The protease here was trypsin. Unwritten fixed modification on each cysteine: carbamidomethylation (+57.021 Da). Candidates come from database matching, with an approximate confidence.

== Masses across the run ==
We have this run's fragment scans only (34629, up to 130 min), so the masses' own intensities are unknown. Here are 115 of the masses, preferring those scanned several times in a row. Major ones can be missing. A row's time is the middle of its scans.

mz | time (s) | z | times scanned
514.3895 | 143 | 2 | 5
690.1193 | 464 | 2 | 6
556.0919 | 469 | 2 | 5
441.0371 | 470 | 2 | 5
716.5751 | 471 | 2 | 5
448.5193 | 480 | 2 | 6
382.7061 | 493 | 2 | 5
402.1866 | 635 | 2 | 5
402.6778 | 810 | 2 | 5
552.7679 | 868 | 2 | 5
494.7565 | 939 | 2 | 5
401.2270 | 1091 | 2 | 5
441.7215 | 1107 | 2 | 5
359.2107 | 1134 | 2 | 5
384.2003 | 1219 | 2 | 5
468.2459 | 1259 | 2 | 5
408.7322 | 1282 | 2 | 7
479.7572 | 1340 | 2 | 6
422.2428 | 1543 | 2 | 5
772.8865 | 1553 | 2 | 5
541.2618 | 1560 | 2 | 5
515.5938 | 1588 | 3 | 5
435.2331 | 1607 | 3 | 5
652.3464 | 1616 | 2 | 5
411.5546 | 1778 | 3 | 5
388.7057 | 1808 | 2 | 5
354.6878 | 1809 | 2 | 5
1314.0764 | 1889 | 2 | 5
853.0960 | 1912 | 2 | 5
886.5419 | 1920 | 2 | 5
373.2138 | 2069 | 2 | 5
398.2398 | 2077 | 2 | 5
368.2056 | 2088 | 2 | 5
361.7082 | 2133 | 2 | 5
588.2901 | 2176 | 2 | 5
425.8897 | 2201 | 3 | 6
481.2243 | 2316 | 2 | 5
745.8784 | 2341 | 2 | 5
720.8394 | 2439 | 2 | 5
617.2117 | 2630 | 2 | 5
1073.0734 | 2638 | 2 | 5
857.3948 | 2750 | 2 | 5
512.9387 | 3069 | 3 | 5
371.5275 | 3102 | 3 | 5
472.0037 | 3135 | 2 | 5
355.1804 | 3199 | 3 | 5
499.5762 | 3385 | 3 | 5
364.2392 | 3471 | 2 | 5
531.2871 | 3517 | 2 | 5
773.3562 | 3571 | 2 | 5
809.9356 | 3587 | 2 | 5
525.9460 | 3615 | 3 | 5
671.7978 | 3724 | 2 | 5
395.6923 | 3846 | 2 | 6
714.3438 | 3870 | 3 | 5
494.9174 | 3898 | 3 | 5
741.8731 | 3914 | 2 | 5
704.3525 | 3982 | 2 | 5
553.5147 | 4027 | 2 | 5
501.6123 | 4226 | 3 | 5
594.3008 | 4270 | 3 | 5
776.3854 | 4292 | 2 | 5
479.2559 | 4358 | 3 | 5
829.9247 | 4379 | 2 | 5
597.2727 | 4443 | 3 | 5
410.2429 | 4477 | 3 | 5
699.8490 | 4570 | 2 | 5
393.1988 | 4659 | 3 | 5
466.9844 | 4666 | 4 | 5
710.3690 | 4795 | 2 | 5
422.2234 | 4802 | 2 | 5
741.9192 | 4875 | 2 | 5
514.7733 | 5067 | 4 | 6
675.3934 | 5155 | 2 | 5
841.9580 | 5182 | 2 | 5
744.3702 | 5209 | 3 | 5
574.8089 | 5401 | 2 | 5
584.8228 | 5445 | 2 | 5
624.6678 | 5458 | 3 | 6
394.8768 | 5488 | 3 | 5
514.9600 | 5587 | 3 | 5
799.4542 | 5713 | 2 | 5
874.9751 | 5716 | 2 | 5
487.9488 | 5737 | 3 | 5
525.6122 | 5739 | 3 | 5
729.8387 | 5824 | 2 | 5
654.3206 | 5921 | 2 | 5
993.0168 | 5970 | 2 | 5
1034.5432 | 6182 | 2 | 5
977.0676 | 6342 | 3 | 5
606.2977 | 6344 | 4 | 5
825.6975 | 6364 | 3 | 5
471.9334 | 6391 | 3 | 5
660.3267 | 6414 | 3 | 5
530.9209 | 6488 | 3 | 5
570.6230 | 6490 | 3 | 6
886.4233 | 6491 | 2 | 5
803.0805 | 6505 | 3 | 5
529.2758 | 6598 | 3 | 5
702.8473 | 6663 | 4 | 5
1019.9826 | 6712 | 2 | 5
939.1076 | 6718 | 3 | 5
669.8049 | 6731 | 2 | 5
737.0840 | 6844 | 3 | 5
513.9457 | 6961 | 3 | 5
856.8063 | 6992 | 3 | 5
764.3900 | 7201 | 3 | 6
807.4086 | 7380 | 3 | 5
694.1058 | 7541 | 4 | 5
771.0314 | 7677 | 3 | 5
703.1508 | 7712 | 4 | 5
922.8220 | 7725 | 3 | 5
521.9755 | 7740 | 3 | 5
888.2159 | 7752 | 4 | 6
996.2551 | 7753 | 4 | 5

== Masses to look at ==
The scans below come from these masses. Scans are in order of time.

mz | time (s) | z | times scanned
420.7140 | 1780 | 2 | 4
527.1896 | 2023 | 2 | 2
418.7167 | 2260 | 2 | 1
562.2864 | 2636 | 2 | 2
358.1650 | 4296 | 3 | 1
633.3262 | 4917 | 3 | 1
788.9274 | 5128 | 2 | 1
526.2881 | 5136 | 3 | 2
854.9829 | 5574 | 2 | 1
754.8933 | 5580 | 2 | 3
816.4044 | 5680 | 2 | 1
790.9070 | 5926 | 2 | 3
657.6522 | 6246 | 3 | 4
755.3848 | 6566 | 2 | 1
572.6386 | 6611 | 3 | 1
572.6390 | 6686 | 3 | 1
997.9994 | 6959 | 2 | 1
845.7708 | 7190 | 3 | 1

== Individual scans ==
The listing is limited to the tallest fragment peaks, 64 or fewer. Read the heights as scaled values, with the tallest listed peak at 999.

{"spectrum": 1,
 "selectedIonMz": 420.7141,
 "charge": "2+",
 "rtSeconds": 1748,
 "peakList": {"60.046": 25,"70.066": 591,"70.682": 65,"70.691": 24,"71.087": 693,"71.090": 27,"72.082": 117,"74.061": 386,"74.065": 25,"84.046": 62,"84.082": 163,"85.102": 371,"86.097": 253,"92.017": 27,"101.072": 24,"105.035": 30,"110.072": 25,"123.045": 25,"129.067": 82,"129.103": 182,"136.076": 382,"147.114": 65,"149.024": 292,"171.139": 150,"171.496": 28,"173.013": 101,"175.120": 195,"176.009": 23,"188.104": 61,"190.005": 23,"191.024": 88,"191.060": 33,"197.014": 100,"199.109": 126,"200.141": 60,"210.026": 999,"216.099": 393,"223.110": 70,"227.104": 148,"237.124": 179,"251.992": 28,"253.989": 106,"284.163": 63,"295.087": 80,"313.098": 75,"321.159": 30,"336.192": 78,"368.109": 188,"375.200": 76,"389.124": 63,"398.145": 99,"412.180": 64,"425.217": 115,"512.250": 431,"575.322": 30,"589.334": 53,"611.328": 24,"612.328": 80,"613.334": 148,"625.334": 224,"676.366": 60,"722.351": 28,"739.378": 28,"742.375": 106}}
What each peak is: {"y1": 175.120, "y3": 425.217, "y4": 512.250, "y5": 625.334, "y6": 739.378, "b2": 216.099, "y2-NH3": 321.159, "y6-NH3": 722.351, "a1": 74.061, "a2": 188.104, "immonium S": 60.046, "immonium L/I": 86.097, "immonium Y": 136.076}
Plausible peptides:
1. TNISSYR: 0.99

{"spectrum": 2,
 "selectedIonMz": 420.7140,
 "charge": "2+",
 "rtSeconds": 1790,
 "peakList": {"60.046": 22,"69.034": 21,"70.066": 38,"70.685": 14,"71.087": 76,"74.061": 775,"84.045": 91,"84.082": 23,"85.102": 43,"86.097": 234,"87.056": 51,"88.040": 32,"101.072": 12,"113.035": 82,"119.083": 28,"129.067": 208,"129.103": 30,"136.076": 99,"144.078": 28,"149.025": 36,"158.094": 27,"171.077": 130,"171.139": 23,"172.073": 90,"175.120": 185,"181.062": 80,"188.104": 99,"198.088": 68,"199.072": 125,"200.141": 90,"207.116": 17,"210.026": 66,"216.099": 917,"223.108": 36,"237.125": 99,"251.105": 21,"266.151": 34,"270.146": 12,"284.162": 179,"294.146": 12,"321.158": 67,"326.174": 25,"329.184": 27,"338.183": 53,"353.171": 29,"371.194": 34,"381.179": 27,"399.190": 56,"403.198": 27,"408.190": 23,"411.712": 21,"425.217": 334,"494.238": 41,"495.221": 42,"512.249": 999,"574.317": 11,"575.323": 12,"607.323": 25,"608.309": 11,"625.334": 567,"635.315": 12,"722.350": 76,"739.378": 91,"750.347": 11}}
The same precursor as scan 1. Recurring here: scan 1's b2, y1, y3, y4, y5 and y6.
What each peak is: {"y1": 175.120, "y2": 338.183, "y3": 425.217, "y4": 512.249, "y5": 625.334, "y6": 739.378, "b2": 216.099, "b3": 329.184, "y1-NH3": 158.094, "y2-NH3": 321.158, "y3-NH3": 408.190, "y4-H2O": 494.238, "y4-NH3": 495.221, "y5-H2O": 607.323, "y5-NH3": 608.309, "y6-NH3": 722.350, "b2-H2O": 198.088, "b2-NH3": 199.072, "b4-NH3": 399.190, "a1": 74.061, "a2": 188.104, "p-H2O++": 411.712, "int(SY-CO)": 223.108, "int(SY)": 251.105, "immonium S": 60.046, "immonium L/I": 86.097, "immonium N": 87.056, "immonium Y": 136.076}
Plausible peptides:
1. TNISSYR: 0.99

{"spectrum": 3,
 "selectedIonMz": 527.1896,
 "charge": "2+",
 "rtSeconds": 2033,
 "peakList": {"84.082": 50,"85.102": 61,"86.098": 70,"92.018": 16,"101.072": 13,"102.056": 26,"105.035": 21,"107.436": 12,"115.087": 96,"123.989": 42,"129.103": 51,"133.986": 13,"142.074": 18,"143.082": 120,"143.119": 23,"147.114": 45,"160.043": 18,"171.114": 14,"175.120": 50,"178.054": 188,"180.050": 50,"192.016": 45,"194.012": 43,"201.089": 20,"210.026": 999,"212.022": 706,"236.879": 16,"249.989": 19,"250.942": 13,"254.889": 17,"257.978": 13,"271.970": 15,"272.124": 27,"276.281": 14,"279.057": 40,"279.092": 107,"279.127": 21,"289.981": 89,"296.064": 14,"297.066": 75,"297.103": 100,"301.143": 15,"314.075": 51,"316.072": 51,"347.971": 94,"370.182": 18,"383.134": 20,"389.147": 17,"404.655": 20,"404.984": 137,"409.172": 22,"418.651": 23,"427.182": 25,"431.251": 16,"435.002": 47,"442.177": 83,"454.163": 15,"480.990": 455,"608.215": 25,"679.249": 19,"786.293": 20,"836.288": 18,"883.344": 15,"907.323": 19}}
What each peak is: no assignments
Plausible peptides: unknown

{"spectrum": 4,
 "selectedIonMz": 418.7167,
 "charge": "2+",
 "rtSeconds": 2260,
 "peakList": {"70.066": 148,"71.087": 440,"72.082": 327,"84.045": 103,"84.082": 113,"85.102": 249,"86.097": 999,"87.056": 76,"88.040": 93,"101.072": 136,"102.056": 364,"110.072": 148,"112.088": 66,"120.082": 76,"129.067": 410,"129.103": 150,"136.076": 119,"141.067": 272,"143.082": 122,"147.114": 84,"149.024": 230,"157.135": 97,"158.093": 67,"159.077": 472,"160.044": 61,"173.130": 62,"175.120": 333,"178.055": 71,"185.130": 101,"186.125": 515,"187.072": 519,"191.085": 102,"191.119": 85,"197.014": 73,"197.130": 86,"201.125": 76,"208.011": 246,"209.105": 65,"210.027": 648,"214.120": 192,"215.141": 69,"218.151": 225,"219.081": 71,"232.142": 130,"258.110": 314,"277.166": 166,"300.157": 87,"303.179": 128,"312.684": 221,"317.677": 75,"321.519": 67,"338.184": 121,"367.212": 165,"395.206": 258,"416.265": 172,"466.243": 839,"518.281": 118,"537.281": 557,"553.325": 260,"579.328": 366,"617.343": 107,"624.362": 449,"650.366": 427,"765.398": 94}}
What each peak is: {"y1": 175.120, "y2": 232.142, "y3": 395.206, "y4": 466.243, "y5": 579.328, "y7": 765.398, "b2": 129.067, "b3": 258.110, "y1-NH3": 158.093, "a2": 101.072, "int(GEL)": 300.157, "immonium E-H2O": 84.045, "immonium L/I": 86.097, "immonium E": 102.056, "immonium R-NH3": 112.088, "immonium Y": 136.076}
Plausible peptides:
1. AGELAYGR: 0.70
2. GELAQYR: 0.30

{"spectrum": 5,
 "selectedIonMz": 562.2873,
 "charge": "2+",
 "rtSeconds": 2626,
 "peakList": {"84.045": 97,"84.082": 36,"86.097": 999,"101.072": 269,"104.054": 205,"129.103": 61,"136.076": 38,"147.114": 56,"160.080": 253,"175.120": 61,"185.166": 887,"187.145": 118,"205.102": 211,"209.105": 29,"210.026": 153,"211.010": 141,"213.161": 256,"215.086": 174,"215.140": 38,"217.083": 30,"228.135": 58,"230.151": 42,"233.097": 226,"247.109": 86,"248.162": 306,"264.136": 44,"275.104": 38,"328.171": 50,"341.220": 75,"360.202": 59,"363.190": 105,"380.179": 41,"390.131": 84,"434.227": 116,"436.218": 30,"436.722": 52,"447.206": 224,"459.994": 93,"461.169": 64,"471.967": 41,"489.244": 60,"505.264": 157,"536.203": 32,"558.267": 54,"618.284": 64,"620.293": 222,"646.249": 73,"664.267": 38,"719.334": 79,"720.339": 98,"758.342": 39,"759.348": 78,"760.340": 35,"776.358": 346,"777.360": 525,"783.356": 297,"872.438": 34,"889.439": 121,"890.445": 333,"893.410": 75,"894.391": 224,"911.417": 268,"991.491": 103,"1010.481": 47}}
What each peak is: {"y1": 147.114, "y2": 248.162, "y3": 363.190, "y4": 434.227, "y5": 505.264, "y6": 620.293, "y7": 783.356, "y8": 911.417, "y9": 1010.481, "b2": 213.161, "b3": 341.220, "y1-H2O": 129.103, "y2-H2O": 230.151, "y8-H2O": 893.410, "y8-NH3": 894.391, "y8-H2O++": 447.206, "a2": 185.166, "int(DT)": 217.083, "int(VQ)": 228.135, "immonium Q-NH3": 84.045, "immonium K-NH3": 84.082, "immonium L/I": 86.097, "immonium Q": 101.072, "immonium Y": 136.076}
Plausible peptides:
1. LVQYDAADTK: 0.99
Further peaks fit a co-eluting peptide: MTIGTEEANR (2+, m/z 561.27): y1 175.120, b2 233.097, y3 360.202, y4 489.244, y5 618.284, y6 719.334, y7 776.358, y8 889.439

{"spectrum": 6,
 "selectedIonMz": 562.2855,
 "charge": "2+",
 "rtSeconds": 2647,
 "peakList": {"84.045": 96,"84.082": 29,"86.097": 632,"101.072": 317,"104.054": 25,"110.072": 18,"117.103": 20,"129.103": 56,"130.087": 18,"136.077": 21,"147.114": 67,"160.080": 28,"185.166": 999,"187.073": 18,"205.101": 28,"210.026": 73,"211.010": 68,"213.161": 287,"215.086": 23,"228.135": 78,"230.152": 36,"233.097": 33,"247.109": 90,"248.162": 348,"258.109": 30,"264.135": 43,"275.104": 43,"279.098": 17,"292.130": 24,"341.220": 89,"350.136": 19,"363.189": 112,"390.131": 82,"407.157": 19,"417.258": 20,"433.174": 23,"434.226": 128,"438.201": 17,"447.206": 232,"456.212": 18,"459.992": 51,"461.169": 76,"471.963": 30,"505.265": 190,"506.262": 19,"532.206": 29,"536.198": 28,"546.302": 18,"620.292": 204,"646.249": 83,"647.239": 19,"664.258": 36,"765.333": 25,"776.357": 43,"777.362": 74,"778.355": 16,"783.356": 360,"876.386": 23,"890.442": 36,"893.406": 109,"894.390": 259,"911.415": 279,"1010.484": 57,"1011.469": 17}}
The same precursor as scan 5 and at about the same time. Shared peaks include that scan's y2, y3, y4, y5, y6, y7, y8 and y9.
What each peak is: {"y1": 147.114, "y2": 248.162, "y3": 363.189, "y4": 434.226, "y5": 505.265, "y6": 620.292, "y7": 783.356, "y8": 911.415, "y8++": 456.212, "y9": 1010.484, "b2": 213.161, "b3": 341.220, "y1-H2O": 129.103, "y1-NH3": 130.087, "y2-H2O": 230.152, "y8-H2O": 893.406, "y8-NH3": 894.390, "y8-H2O++": 447.206, "a2": 185.166, "int(DA)": 187.073, "int(VQ)": 228.135, "int(DAA)": 258.109, "int(QY-CO)": 264.135, "int(YD)": 279.098, "int(QY)": 292.130, "int(YDA)": 350.136, "int(QYD)": 407.157, "immonium Q-NH3": 84.045, "immonium K-NH3": 84.082, "immonium L/I": 86.097, "immonium Q": 101.072, "immonium Y": 136.077}
Plausible peptides:
1. LVQYDAADTK: 0.99

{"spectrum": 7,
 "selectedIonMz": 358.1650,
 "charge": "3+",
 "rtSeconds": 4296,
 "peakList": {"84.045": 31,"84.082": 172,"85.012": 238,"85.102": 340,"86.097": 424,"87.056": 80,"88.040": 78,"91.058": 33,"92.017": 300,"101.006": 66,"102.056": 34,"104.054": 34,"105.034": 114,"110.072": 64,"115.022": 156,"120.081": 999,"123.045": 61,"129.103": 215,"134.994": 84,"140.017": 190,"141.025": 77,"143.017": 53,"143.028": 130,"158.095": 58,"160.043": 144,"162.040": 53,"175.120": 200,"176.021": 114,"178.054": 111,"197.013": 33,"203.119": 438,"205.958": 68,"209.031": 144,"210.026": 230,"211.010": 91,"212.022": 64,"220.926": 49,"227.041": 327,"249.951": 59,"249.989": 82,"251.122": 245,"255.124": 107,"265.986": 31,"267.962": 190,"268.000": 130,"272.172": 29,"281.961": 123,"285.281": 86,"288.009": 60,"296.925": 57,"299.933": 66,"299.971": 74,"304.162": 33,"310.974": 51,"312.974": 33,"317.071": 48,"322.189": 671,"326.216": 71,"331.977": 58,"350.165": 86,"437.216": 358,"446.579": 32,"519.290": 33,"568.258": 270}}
What each peak is: no assignments
Plausible peptides: no reliable match

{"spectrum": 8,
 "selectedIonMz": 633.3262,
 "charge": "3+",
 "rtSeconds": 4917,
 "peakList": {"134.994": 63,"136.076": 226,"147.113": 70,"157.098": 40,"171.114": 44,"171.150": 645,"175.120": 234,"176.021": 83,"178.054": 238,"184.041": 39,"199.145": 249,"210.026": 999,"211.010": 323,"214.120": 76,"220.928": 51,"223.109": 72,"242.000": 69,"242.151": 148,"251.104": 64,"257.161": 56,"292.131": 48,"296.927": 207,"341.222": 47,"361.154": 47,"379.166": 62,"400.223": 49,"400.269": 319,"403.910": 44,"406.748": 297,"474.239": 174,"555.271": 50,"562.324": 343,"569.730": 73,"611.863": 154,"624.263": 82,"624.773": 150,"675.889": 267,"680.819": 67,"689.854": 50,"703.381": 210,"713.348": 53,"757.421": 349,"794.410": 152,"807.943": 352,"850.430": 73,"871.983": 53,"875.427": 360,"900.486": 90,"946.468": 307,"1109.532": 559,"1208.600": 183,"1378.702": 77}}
What each peak is: {"y1": 175.120, "y3": 400.269, "y6": 703.381, "y8": 875.427, "y9": 946.468, "y10": 1109.532, "y10++": 555.271, "y11": 1208.600, "y13": 1378.702, "y13++": 689.854, "y16++": 850.430, "b2": 199.145, "a2": 171.150, "int(AGL)": 242.151, "int(YAG)": 292.131, "int(AGLV)": 341.222, "int(SYAG)": 379.166, "immonium Y": 136.076}
Plausible peptides:
1. VVSYAGLVYAGDTSDPKR: 0.99

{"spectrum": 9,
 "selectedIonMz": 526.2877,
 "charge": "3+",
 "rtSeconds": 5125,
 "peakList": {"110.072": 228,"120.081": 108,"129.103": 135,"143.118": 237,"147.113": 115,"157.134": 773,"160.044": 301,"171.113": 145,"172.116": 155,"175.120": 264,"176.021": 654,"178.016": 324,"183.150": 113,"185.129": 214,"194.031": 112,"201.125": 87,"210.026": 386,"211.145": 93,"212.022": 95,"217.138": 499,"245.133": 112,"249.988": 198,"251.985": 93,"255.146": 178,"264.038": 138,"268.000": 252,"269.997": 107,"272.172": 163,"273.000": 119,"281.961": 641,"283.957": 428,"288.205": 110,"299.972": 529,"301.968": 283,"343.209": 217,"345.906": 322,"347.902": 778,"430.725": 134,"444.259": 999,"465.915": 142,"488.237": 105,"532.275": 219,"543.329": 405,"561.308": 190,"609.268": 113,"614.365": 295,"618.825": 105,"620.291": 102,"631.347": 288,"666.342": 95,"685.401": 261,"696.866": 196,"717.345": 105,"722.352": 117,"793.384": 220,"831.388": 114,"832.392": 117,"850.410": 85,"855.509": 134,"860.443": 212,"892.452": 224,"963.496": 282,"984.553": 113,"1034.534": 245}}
What each peak is: {"y1": 175.120, "y2": 272.172, "y3": 343.209, "y4": 444.259, "y5": 543.329, "y6": 614.365, "y7": 685.401, "y9": 855.509, "y10": 984.553, "y11++": 561.308, "y14++": 696.866, "b2": 185.129, "b7": 722.352, "b8": 793.384, "b9": 892.452, "b10": 963.496, "b11": 1034.534, "y2-NH3": 255.146, "a2": 157.134, "immonium H": 110.072}
Plausible peptides:
1. AIDGVHEAVAAVTAPR: 0.99

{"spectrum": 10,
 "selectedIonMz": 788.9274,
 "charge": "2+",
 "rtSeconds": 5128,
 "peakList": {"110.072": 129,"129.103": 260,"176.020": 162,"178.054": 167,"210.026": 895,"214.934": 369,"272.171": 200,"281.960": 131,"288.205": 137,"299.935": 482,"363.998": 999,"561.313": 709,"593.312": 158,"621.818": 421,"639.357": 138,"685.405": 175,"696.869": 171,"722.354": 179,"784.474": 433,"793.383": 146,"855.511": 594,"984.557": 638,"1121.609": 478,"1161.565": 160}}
The same neutral mass as scan 9, at another charge and at about the same time. The peaks in common include that scan's b7, b8, y2, y7, y9, y10, y11++ and y14++.
What each peak is: {"y2": 272.171, "y7": 685.405, "y8": 784.474, "y9": 855.511, "y10": 984.557, "y11": 1121.609, "y11++": 561.313, "y13++": 639.357, "y14++": 696.869, "b6": 593.312, "b7": 722.354, "b8": 793.383, "immonium H": 110.072}
Plausible peptides:
1. AIDGVHEAVAAVTAPR: 0.99

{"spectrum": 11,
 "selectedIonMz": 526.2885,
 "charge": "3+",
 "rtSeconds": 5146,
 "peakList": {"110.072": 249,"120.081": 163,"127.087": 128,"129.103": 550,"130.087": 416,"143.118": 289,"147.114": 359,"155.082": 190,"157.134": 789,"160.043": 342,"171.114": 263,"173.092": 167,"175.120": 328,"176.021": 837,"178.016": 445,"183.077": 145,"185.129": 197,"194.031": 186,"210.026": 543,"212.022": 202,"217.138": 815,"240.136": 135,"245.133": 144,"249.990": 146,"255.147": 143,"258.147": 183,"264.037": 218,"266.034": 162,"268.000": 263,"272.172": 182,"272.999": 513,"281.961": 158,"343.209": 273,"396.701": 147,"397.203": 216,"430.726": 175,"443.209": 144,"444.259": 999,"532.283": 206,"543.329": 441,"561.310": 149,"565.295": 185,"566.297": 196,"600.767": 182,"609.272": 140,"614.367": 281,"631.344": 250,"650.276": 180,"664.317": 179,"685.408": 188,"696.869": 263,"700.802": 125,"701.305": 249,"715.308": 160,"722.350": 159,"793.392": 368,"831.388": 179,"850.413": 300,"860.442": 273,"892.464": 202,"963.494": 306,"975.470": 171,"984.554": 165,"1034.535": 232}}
The same precursor as scan 9 and at about the same time. Shared peaks include scan 9's y3, y4, y5, y6, y7, y10, y11++ and y14++.
What each peak is: {"y1": 175.120, "y2": 272.172, "y3": 343.209, "y4": 444.259, "y5": 543.329, "y6": 614.367, "y7": 685.408, "y10": 984.554, "y11++": 561.310, "y14++": 696.869, "b2": 185.129, "b7": 722.350, "b8": 793.392, "b8++": 397.203, "b9": 892.464, "b10": 963.494, "b11": 1034.535, "y2-NH3": 255.147, "a2": 157.134, "immonium H": 110.072}
Plausible peptides:
1. AIDGVHEAVAAVTAPR: 0.99

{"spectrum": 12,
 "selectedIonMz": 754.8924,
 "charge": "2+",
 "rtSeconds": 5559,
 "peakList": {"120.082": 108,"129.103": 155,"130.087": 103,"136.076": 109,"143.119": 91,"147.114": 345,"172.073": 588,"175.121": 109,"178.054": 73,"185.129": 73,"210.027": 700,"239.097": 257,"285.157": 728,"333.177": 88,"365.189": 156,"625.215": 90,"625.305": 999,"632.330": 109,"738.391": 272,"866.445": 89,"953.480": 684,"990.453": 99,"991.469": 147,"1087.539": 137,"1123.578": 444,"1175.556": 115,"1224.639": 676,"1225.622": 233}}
What each peak is: {"y1": 147.114, "y3": 365.189, "y5": 625.305, "y6": 738.391, "y7": 866.445, "y8": 953.480, "y10": 1123.578, "y11": 1224.639, "b2": 172.073, "b3": 285.157, "y1-H2O": 129.103, "y1-NH3": 130.087, "immonium Y": 136.076}
Plausible peptides:
1. NGLTGISQLPYSMK: 0.99

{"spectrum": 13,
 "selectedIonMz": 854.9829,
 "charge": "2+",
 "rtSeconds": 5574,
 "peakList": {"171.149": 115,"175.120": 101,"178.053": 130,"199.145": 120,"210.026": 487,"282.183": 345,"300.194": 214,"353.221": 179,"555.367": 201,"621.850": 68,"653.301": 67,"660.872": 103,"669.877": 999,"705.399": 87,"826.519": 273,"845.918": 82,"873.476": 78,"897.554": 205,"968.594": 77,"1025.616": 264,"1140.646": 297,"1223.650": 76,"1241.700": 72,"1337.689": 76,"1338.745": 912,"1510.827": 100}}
What each peak is: {"y1": 175.120, "y5": 555.367, "y8": 826.519, "y9": 897.554, "y10": 968.594, "y11": 1025.616, "y12": 1140.646, "y13": 1241.700, "y14": 1338.745, "y14++": 669.877, "y15++": 705.399, "y16": 1510.827, "b2": 199.145, "b3": 300.194, "y14-H2O++": 660.872, "b3-H2O": 282.183, "b4-H2O": 353.221, "a2": 171.149}
Plausible peptides:
1. VVTAPTN[+0.9840]GAAGTLPAVLR: 0.99

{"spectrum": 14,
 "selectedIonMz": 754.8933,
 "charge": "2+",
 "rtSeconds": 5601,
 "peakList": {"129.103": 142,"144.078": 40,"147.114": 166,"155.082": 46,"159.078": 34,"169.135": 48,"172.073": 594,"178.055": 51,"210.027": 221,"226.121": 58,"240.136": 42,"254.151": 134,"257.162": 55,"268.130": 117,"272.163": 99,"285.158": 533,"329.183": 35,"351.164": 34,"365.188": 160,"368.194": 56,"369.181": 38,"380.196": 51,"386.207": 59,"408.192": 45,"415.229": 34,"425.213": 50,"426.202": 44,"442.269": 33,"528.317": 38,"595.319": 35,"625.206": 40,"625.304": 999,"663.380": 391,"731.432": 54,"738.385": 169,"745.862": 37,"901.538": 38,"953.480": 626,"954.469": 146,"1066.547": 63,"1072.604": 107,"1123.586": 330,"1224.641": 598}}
The same precursor as scan 12. Recurring here: that scan's b3, y1, y3, y5, y6, y8, y10 and y11.
What each peak is: {"y1": 147.114, "y3": 365.188, "y5": 625.304, "y6": 738.385, "y8": 953.480, "y10": 1123.586, "y11": 1224.641, "b2": 172.073, "b3": 285.158, "b4": 386.207, "y1-H2O": 129.103, "b3-NH3": 268.130, "b4-H2O": 368.194, "b4-NH3": 369.181, "b5-H2O": 425.213, "b5-NH3": 426.202, "a2": 144.078, "a3": 257.162, "int(TG)": 159.078, "int(GLT-H2O)": 254.151, "int(GLT)": 272.163, "int(ISQ)": 329.183, "int(ISQL)": 442.269}
Plausible peptides:
1. NGLTGISQLPYSMK: 0.99

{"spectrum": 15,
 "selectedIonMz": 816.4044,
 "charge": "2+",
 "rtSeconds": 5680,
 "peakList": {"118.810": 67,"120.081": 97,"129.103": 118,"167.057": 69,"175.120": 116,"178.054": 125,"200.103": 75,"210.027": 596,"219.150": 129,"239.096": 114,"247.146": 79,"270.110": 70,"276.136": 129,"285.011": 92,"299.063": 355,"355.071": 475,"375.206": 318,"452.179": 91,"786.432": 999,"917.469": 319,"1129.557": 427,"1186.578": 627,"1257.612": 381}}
What each peak is: {"y1": 175.120, "y7": 786.432, "y8": 917.469, "y10": 1129.557, "y11": 1186.578, "y12": 1257.612, "b2": 247.146, "b3": 375.206, "a2": 219.150, "int(QA)": 200.103, "int(GPD)": 270.110, "int(FQ)": 276.136, "immonium F": 120.081}
Plausible peptides:
1. VFQAGPDMPGPVNFR: 0.99

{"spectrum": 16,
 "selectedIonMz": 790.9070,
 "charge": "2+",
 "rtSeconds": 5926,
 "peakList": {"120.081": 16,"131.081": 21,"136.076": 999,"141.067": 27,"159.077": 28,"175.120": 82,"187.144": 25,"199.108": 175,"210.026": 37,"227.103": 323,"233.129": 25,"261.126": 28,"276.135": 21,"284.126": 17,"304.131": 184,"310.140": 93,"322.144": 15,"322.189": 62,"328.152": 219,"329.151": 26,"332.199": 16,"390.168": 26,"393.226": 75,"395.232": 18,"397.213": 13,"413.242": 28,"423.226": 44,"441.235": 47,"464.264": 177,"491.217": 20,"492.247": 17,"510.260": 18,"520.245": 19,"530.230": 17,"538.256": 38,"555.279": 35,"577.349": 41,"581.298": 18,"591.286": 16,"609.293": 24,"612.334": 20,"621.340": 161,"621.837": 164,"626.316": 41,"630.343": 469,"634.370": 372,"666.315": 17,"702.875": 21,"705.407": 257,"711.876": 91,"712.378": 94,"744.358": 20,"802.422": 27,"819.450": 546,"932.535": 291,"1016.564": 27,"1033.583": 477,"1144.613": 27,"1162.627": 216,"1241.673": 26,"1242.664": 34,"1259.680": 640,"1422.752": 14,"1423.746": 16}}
What each peak is: {"y1": 175.120, "y2": 322.189, "y3": 393.226, "y4": 464.264, "y5": 577.349, "y6": 634.370, "y7": 705.407, "y8": 819.450, "y9": 932.535, "y10": 1033.583, "y11": 1162.627, "y12": 1259.680, "y12++": 630.343, "y13": 1422.752, "y13++": 711.876, "b2": 159.077, "b3": 322.144, "y8-NH3": 802.422, "y10-NH3": 1016.564, "y11-H2O": 1144.613, "y12-H2O": 1241.673, "y12-NH3": 1242.664, "y12-H2O++": 621.340, "y13-H2O++": 702.875, "b2-H2O": 141.067, "b3-H2O": 304.131, "b5-H2O": 530.230, "b7-H2O": 744.358, "a2": 131.081, "int(PE-CO)": 199.108, "int(PE)": 227.103, "int(YP-CO)": 233.129, "int(YP)": 261.126, "int(PET-H2O)": 310.140, "int(PET)": 328.152, "int(YPE)": 390.168, "int(PETL)": 441.235, "int(TYPE)": 491.217, "int(PETLN)": 555.279, "int(PETLNA)": 626.316, "immonium F": 120.081, "immonium Y": 136.076, "y12-H2O++ M+1": 621.837, "y13++ M+1": 712.378, "y13 M+1": 1423.746}
Plausible peptides:
1. GTYPETLNAGIAAFR: 0.99

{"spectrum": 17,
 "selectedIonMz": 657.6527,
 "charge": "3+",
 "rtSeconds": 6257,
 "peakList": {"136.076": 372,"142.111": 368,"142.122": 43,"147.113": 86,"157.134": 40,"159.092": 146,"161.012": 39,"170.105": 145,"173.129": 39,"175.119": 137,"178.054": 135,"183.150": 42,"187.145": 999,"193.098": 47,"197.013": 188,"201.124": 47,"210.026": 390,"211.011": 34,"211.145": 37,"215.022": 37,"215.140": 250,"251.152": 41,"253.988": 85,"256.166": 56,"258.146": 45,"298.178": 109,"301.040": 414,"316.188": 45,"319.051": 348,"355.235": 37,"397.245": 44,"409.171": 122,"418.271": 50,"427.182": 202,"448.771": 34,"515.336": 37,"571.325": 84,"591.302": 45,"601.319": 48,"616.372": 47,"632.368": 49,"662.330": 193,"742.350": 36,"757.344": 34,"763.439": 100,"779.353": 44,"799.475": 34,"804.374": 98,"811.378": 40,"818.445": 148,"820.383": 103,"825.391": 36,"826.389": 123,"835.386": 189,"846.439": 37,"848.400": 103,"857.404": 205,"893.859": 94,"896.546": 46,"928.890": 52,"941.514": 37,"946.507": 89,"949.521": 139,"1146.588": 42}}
What each peak is: {"y1": 147.113, "y4": 418.271, "y6": 632.368, "y7": 818.445, "y8": 946.507, "y10": 1146.588, "b2": 251.152, "b5": 591.302, "b6": 662.330, "b7": 825.391, "y4-NH3++": 201.124, "immonium Y": 136.076, "immonium W": 159.092}
Plausible peptides:
1. HIPENAYAEQWDVTGLK: 0.80
2. anything else: 0.20

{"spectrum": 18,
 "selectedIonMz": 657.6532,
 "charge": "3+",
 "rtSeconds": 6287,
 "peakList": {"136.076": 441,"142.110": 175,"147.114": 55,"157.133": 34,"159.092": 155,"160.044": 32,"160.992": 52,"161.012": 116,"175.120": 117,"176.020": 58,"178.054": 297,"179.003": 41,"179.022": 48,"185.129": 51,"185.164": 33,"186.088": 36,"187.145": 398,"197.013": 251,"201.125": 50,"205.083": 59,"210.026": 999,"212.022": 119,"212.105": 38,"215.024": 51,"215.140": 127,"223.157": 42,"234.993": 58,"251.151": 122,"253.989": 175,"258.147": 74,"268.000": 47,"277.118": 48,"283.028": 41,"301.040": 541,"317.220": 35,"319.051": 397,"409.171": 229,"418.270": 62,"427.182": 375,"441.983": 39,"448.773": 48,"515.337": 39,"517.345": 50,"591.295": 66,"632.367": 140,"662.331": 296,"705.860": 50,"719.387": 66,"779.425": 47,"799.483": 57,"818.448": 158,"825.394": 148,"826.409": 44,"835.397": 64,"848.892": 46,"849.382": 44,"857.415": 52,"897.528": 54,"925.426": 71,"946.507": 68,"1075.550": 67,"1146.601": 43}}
What each peak is: {"y1": 147.114, "y3": 317.220, "y4": 418.270, "y5": 517.345, "y6": 632.367, "y7": 818.448, "y8": 946.507, "y9": 1075.550, "y10": 1146.601, "b2": 251.151, "b5": 591.295, "b6": 662.331, "b7": 825.394, "y4-NH3++": 201.125, "a2": 223.157, "int(VTG)": 258.147, "immonium Y": 136.076, "immonium W": 159.092}
Plausible peptides:
1. HIPENAYAEQWDVTGLK: 0.90

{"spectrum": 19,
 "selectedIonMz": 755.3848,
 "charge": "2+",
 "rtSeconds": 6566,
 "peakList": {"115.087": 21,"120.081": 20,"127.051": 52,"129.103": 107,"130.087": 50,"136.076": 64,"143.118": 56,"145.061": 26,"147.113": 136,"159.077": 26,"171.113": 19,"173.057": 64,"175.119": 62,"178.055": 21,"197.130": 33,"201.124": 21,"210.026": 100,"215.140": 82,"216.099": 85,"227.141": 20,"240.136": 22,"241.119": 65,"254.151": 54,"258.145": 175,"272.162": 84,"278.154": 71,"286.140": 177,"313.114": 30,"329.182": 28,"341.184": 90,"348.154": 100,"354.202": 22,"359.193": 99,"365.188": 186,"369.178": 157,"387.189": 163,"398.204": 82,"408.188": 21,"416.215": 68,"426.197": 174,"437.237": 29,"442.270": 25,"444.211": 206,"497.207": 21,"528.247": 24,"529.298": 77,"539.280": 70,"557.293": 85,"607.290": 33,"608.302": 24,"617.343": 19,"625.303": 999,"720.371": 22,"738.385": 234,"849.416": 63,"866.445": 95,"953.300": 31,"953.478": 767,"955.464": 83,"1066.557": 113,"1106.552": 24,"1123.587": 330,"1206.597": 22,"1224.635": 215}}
Against scan 14, the neutral mass is about 0.98 Da heavier. Recurring here: that scan's y1, y3, y5, y6, y8, y10 and y11. Shifted by that mass: scan 14's b2 to 173.057, b3 to 286.140, b4 to 387.189.
What each peak is: {"y1": 147.113, "y2": 278.154, "y3": 365.188, "y4": 528.247, "y5": 625.303, "y6": 738.385, "y7": 866.445, "y8": 953.478, "y9": 1066.557, "y10": 1123.587, "y11": 1224.635, "b2": 173.057, "b3": 286.140, "b4": 387.189, "b5": 444.211, "b6": 557.293, "y1-H2O": 129.103, "y1-NH3": 130.087, "y3-NH3": 348.154, "y5-H2O": 607.290, "y6-H2O": 720.371, "y7-NH3": 849.416, "y10-NH3": 1106.552, "b4-H2O": 369.178, "b5-H2O": 426.197, "b6-H2O": 539.280, "a2": 145.061, "a3": 258.145, "a4": 359.193, "a5": 416.215, "a6": 529.298, "int(GL-CO)": 143.118, "int(TG)": 159.077, "int(GL)": 171.113, "int(LT-H2O)": 197.130, "int(IS)": 201.124, "int(LT)": 215.140, "int(SQ)": 216.099, "int(GLT-H2O)": 254.151, "int(GLT)": 272.162, "int(ISQ)": 329.182, "int(ISQL)": 442.270, "immonium Y": 136.076}
Plausible peptides:
1. N[+0.9840]GLTGISQLPYSMK: 0.99

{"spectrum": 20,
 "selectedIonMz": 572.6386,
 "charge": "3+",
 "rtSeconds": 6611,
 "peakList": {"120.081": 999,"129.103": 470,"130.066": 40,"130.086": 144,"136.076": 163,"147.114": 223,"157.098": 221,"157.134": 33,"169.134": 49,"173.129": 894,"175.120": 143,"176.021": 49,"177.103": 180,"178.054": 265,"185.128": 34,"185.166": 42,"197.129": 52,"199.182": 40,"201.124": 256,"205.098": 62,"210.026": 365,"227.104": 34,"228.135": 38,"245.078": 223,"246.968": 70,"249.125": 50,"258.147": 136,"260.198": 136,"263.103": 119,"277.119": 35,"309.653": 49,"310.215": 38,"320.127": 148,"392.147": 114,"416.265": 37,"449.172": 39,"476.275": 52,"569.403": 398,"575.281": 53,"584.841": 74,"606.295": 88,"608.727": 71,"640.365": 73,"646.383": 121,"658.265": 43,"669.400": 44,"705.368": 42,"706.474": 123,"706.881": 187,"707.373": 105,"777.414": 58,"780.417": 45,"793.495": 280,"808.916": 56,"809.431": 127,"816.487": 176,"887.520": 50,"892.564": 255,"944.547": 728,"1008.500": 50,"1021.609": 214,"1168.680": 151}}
What each peak is: {"y1": 147.114, "y2": 260.198, "y5": 569.403, "y6": 706.474, "y7": 793.495, "y8": 892.564, "y9": 1021.609, "y10": 1168.680, "y10++": 584.841, "y12++": 706.881, "y13++": 780.417, "y14++": 808.916, "b2": 157.098, "y1-NH3": 130.086, "y11-H2O++": 640.365, "a2": 129.103, "int(PV-CO)": 169.134, "int(GF-CO)": 177.103, "int(PV)": 197.129, "int(GF)": 205.098, "int(DE)": 245.078, "int(EF-CO)": 249.125, "int(FD)": 263.103, "int(EF)": 277.119, "int(PVL)": 310.215, "int(GFD)": 320.127, "int(FDE)": 392.147, "int(GFDE)": 449.172, "immonium F": 120.081}
Plausible peptides:
1. VGFDEFEVSHPVLLK: 0.99

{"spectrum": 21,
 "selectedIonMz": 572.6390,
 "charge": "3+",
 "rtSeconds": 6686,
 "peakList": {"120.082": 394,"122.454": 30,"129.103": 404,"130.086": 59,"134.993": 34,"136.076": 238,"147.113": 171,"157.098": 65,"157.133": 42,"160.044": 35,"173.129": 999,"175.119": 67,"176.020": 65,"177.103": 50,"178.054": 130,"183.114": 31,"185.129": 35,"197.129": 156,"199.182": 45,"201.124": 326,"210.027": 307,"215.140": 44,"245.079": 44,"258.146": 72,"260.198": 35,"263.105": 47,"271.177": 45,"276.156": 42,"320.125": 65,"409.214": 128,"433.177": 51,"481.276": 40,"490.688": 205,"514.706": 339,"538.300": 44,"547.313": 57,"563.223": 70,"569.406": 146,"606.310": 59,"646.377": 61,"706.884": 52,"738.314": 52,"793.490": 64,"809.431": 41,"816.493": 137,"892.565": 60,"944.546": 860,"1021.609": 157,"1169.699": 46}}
Same precursor as scan 20. The peaks in common include that scan's b2, y1, y2, y5, y7, y8, y9 and y12++.
What each peak is: {"y1": 147.113, "y2": 260.198, "y5": 569.406, "y7": 793.490, "y8": 892.565, "y9": 1021.609, "y12++": 706.884, "b2": 157.098, "y1-NH3": 130.086, "a2": 129.103, "int(GFD)": 320.125, "immonium F": 120.082}
Plausible peptides:
1. VGFDEFEVSHPVLLK: 0.99

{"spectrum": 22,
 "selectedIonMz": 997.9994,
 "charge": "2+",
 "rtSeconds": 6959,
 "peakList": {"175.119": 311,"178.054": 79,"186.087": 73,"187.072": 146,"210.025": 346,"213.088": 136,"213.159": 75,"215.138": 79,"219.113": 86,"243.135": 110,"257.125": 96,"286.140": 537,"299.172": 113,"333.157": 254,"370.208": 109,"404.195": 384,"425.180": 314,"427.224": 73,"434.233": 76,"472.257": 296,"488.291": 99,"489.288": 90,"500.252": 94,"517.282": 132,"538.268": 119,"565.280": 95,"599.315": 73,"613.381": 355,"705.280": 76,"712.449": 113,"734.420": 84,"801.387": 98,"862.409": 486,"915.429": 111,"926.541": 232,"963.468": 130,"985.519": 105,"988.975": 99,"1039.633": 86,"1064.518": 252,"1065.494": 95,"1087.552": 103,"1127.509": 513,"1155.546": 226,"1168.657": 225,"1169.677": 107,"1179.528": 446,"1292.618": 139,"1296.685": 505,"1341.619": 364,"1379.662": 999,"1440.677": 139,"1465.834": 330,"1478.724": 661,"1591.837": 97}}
What each peak is: {"y3": 434.233, "y4": 565.280, "y7": 862.409, "y8": 963.468, "y9": 1064.518, "y10": 1179.528, "y11": 1292.618, "y12": 1379.662, "y13": 1478.724, "b2": 219.113, "b3": 333.157, "b4": 404.195, "b5": 517.282, "b5-NH3": 500.252, "b6-NH3": 599.315, "p-H2O++": 988.975, "int(ANA)": 257.125, "int(NAL)": 299.172, "int(ANAL)": 370.208}
Plausible peptides:
1. FANALVSLDTTPAEMTWK: 0.99

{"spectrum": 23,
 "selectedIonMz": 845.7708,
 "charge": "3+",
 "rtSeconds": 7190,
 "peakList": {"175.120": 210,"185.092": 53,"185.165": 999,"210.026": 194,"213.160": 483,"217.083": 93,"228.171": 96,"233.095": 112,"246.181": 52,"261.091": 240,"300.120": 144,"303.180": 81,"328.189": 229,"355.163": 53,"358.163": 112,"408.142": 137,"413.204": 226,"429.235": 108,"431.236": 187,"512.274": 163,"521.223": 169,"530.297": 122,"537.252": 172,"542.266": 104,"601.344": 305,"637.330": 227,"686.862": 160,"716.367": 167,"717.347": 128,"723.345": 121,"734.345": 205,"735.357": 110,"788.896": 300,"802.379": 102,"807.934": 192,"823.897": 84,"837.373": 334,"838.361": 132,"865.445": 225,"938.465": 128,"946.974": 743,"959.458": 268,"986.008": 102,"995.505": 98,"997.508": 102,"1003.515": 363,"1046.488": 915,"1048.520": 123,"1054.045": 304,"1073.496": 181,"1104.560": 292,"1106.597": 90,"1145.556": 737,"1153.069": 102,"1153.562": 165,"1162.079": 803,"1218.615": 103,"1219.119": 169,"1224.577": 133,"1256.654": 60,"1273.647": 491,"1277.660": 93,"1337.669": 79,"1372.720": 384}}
What each peak is: {"y1": 175.120, "y4": 431.236, "y6": 601.344, "y7": 716.367, "y9": 959.458, "y10": 1046.488, "y11": 1145.556, "y12": 1273.647, "y12++": 637.330, "y13": 1372.720, "y13++": 686.862, "y15++": 807.934, "y16++": 865.445, "y17++": 946.974, "y19++": 1054.045, "y20++": 1104.560, "y21++": 1162.079, "y22++": 1218.615, "b2": 213.160, "b3": 328.189, "b4": 429.235, "b18++": 1003.515, "y17-NH3++": 938.465, "y21-H2O++": 1153.069, "y21-NH3++": 1153.562, "b5-H2O": 512.274, "a2": 185.165, "int(DT)": 217.083, "int(VK)": 228.171, "int(DEI)": 358.163, "int(YDE)": 408.142, "int(IYDE)": 521.223, "y22++ M+1": 1219.119}
Plausible peptides:
1. VLDTTIYDEIVKVSNEDAVANAR: 0.99

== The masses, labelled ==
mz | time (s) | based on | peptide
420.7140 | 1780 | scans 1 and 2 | TNISSYR
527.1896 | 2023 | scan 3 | no label
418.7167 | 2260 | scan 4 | AGELAYGR (uncertain)
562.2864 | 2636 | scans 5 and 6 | LVQYDAADTK
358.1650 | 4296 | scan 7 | no label
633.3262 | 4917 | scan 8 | VVSYAGLVYAGDTSDPKR
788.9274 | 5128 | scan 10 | AIDGVHEAVAAVTAPR
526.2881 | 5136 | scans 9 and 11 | AIDGVHEAVAAVTAPR
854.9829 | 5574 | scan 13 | VVTAPTN[+0.9840]GAAGTLPAVLR
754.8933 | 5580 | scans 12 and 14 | NGLTGISQLPYSMK
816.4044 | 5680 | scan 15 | VFQAGPDMPGPVNFR
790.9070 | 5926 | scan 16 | GTYPETLNAGIAAFR
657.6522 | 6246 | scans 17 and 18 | HIPENAYAEQWDVTGLK
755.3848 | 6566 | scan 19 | N[+0.9840]GLTGISQLPYSMK
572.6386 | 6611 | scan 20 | VGFDEFEVSHPVLLK
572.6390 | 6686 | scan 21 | VGFDEFEVSHPVLLK
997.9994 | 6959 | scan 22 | FANALVSLDTTPAEMTWK
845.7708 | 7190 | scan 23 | VLDTTIYDEIVKVSNEDAVANAR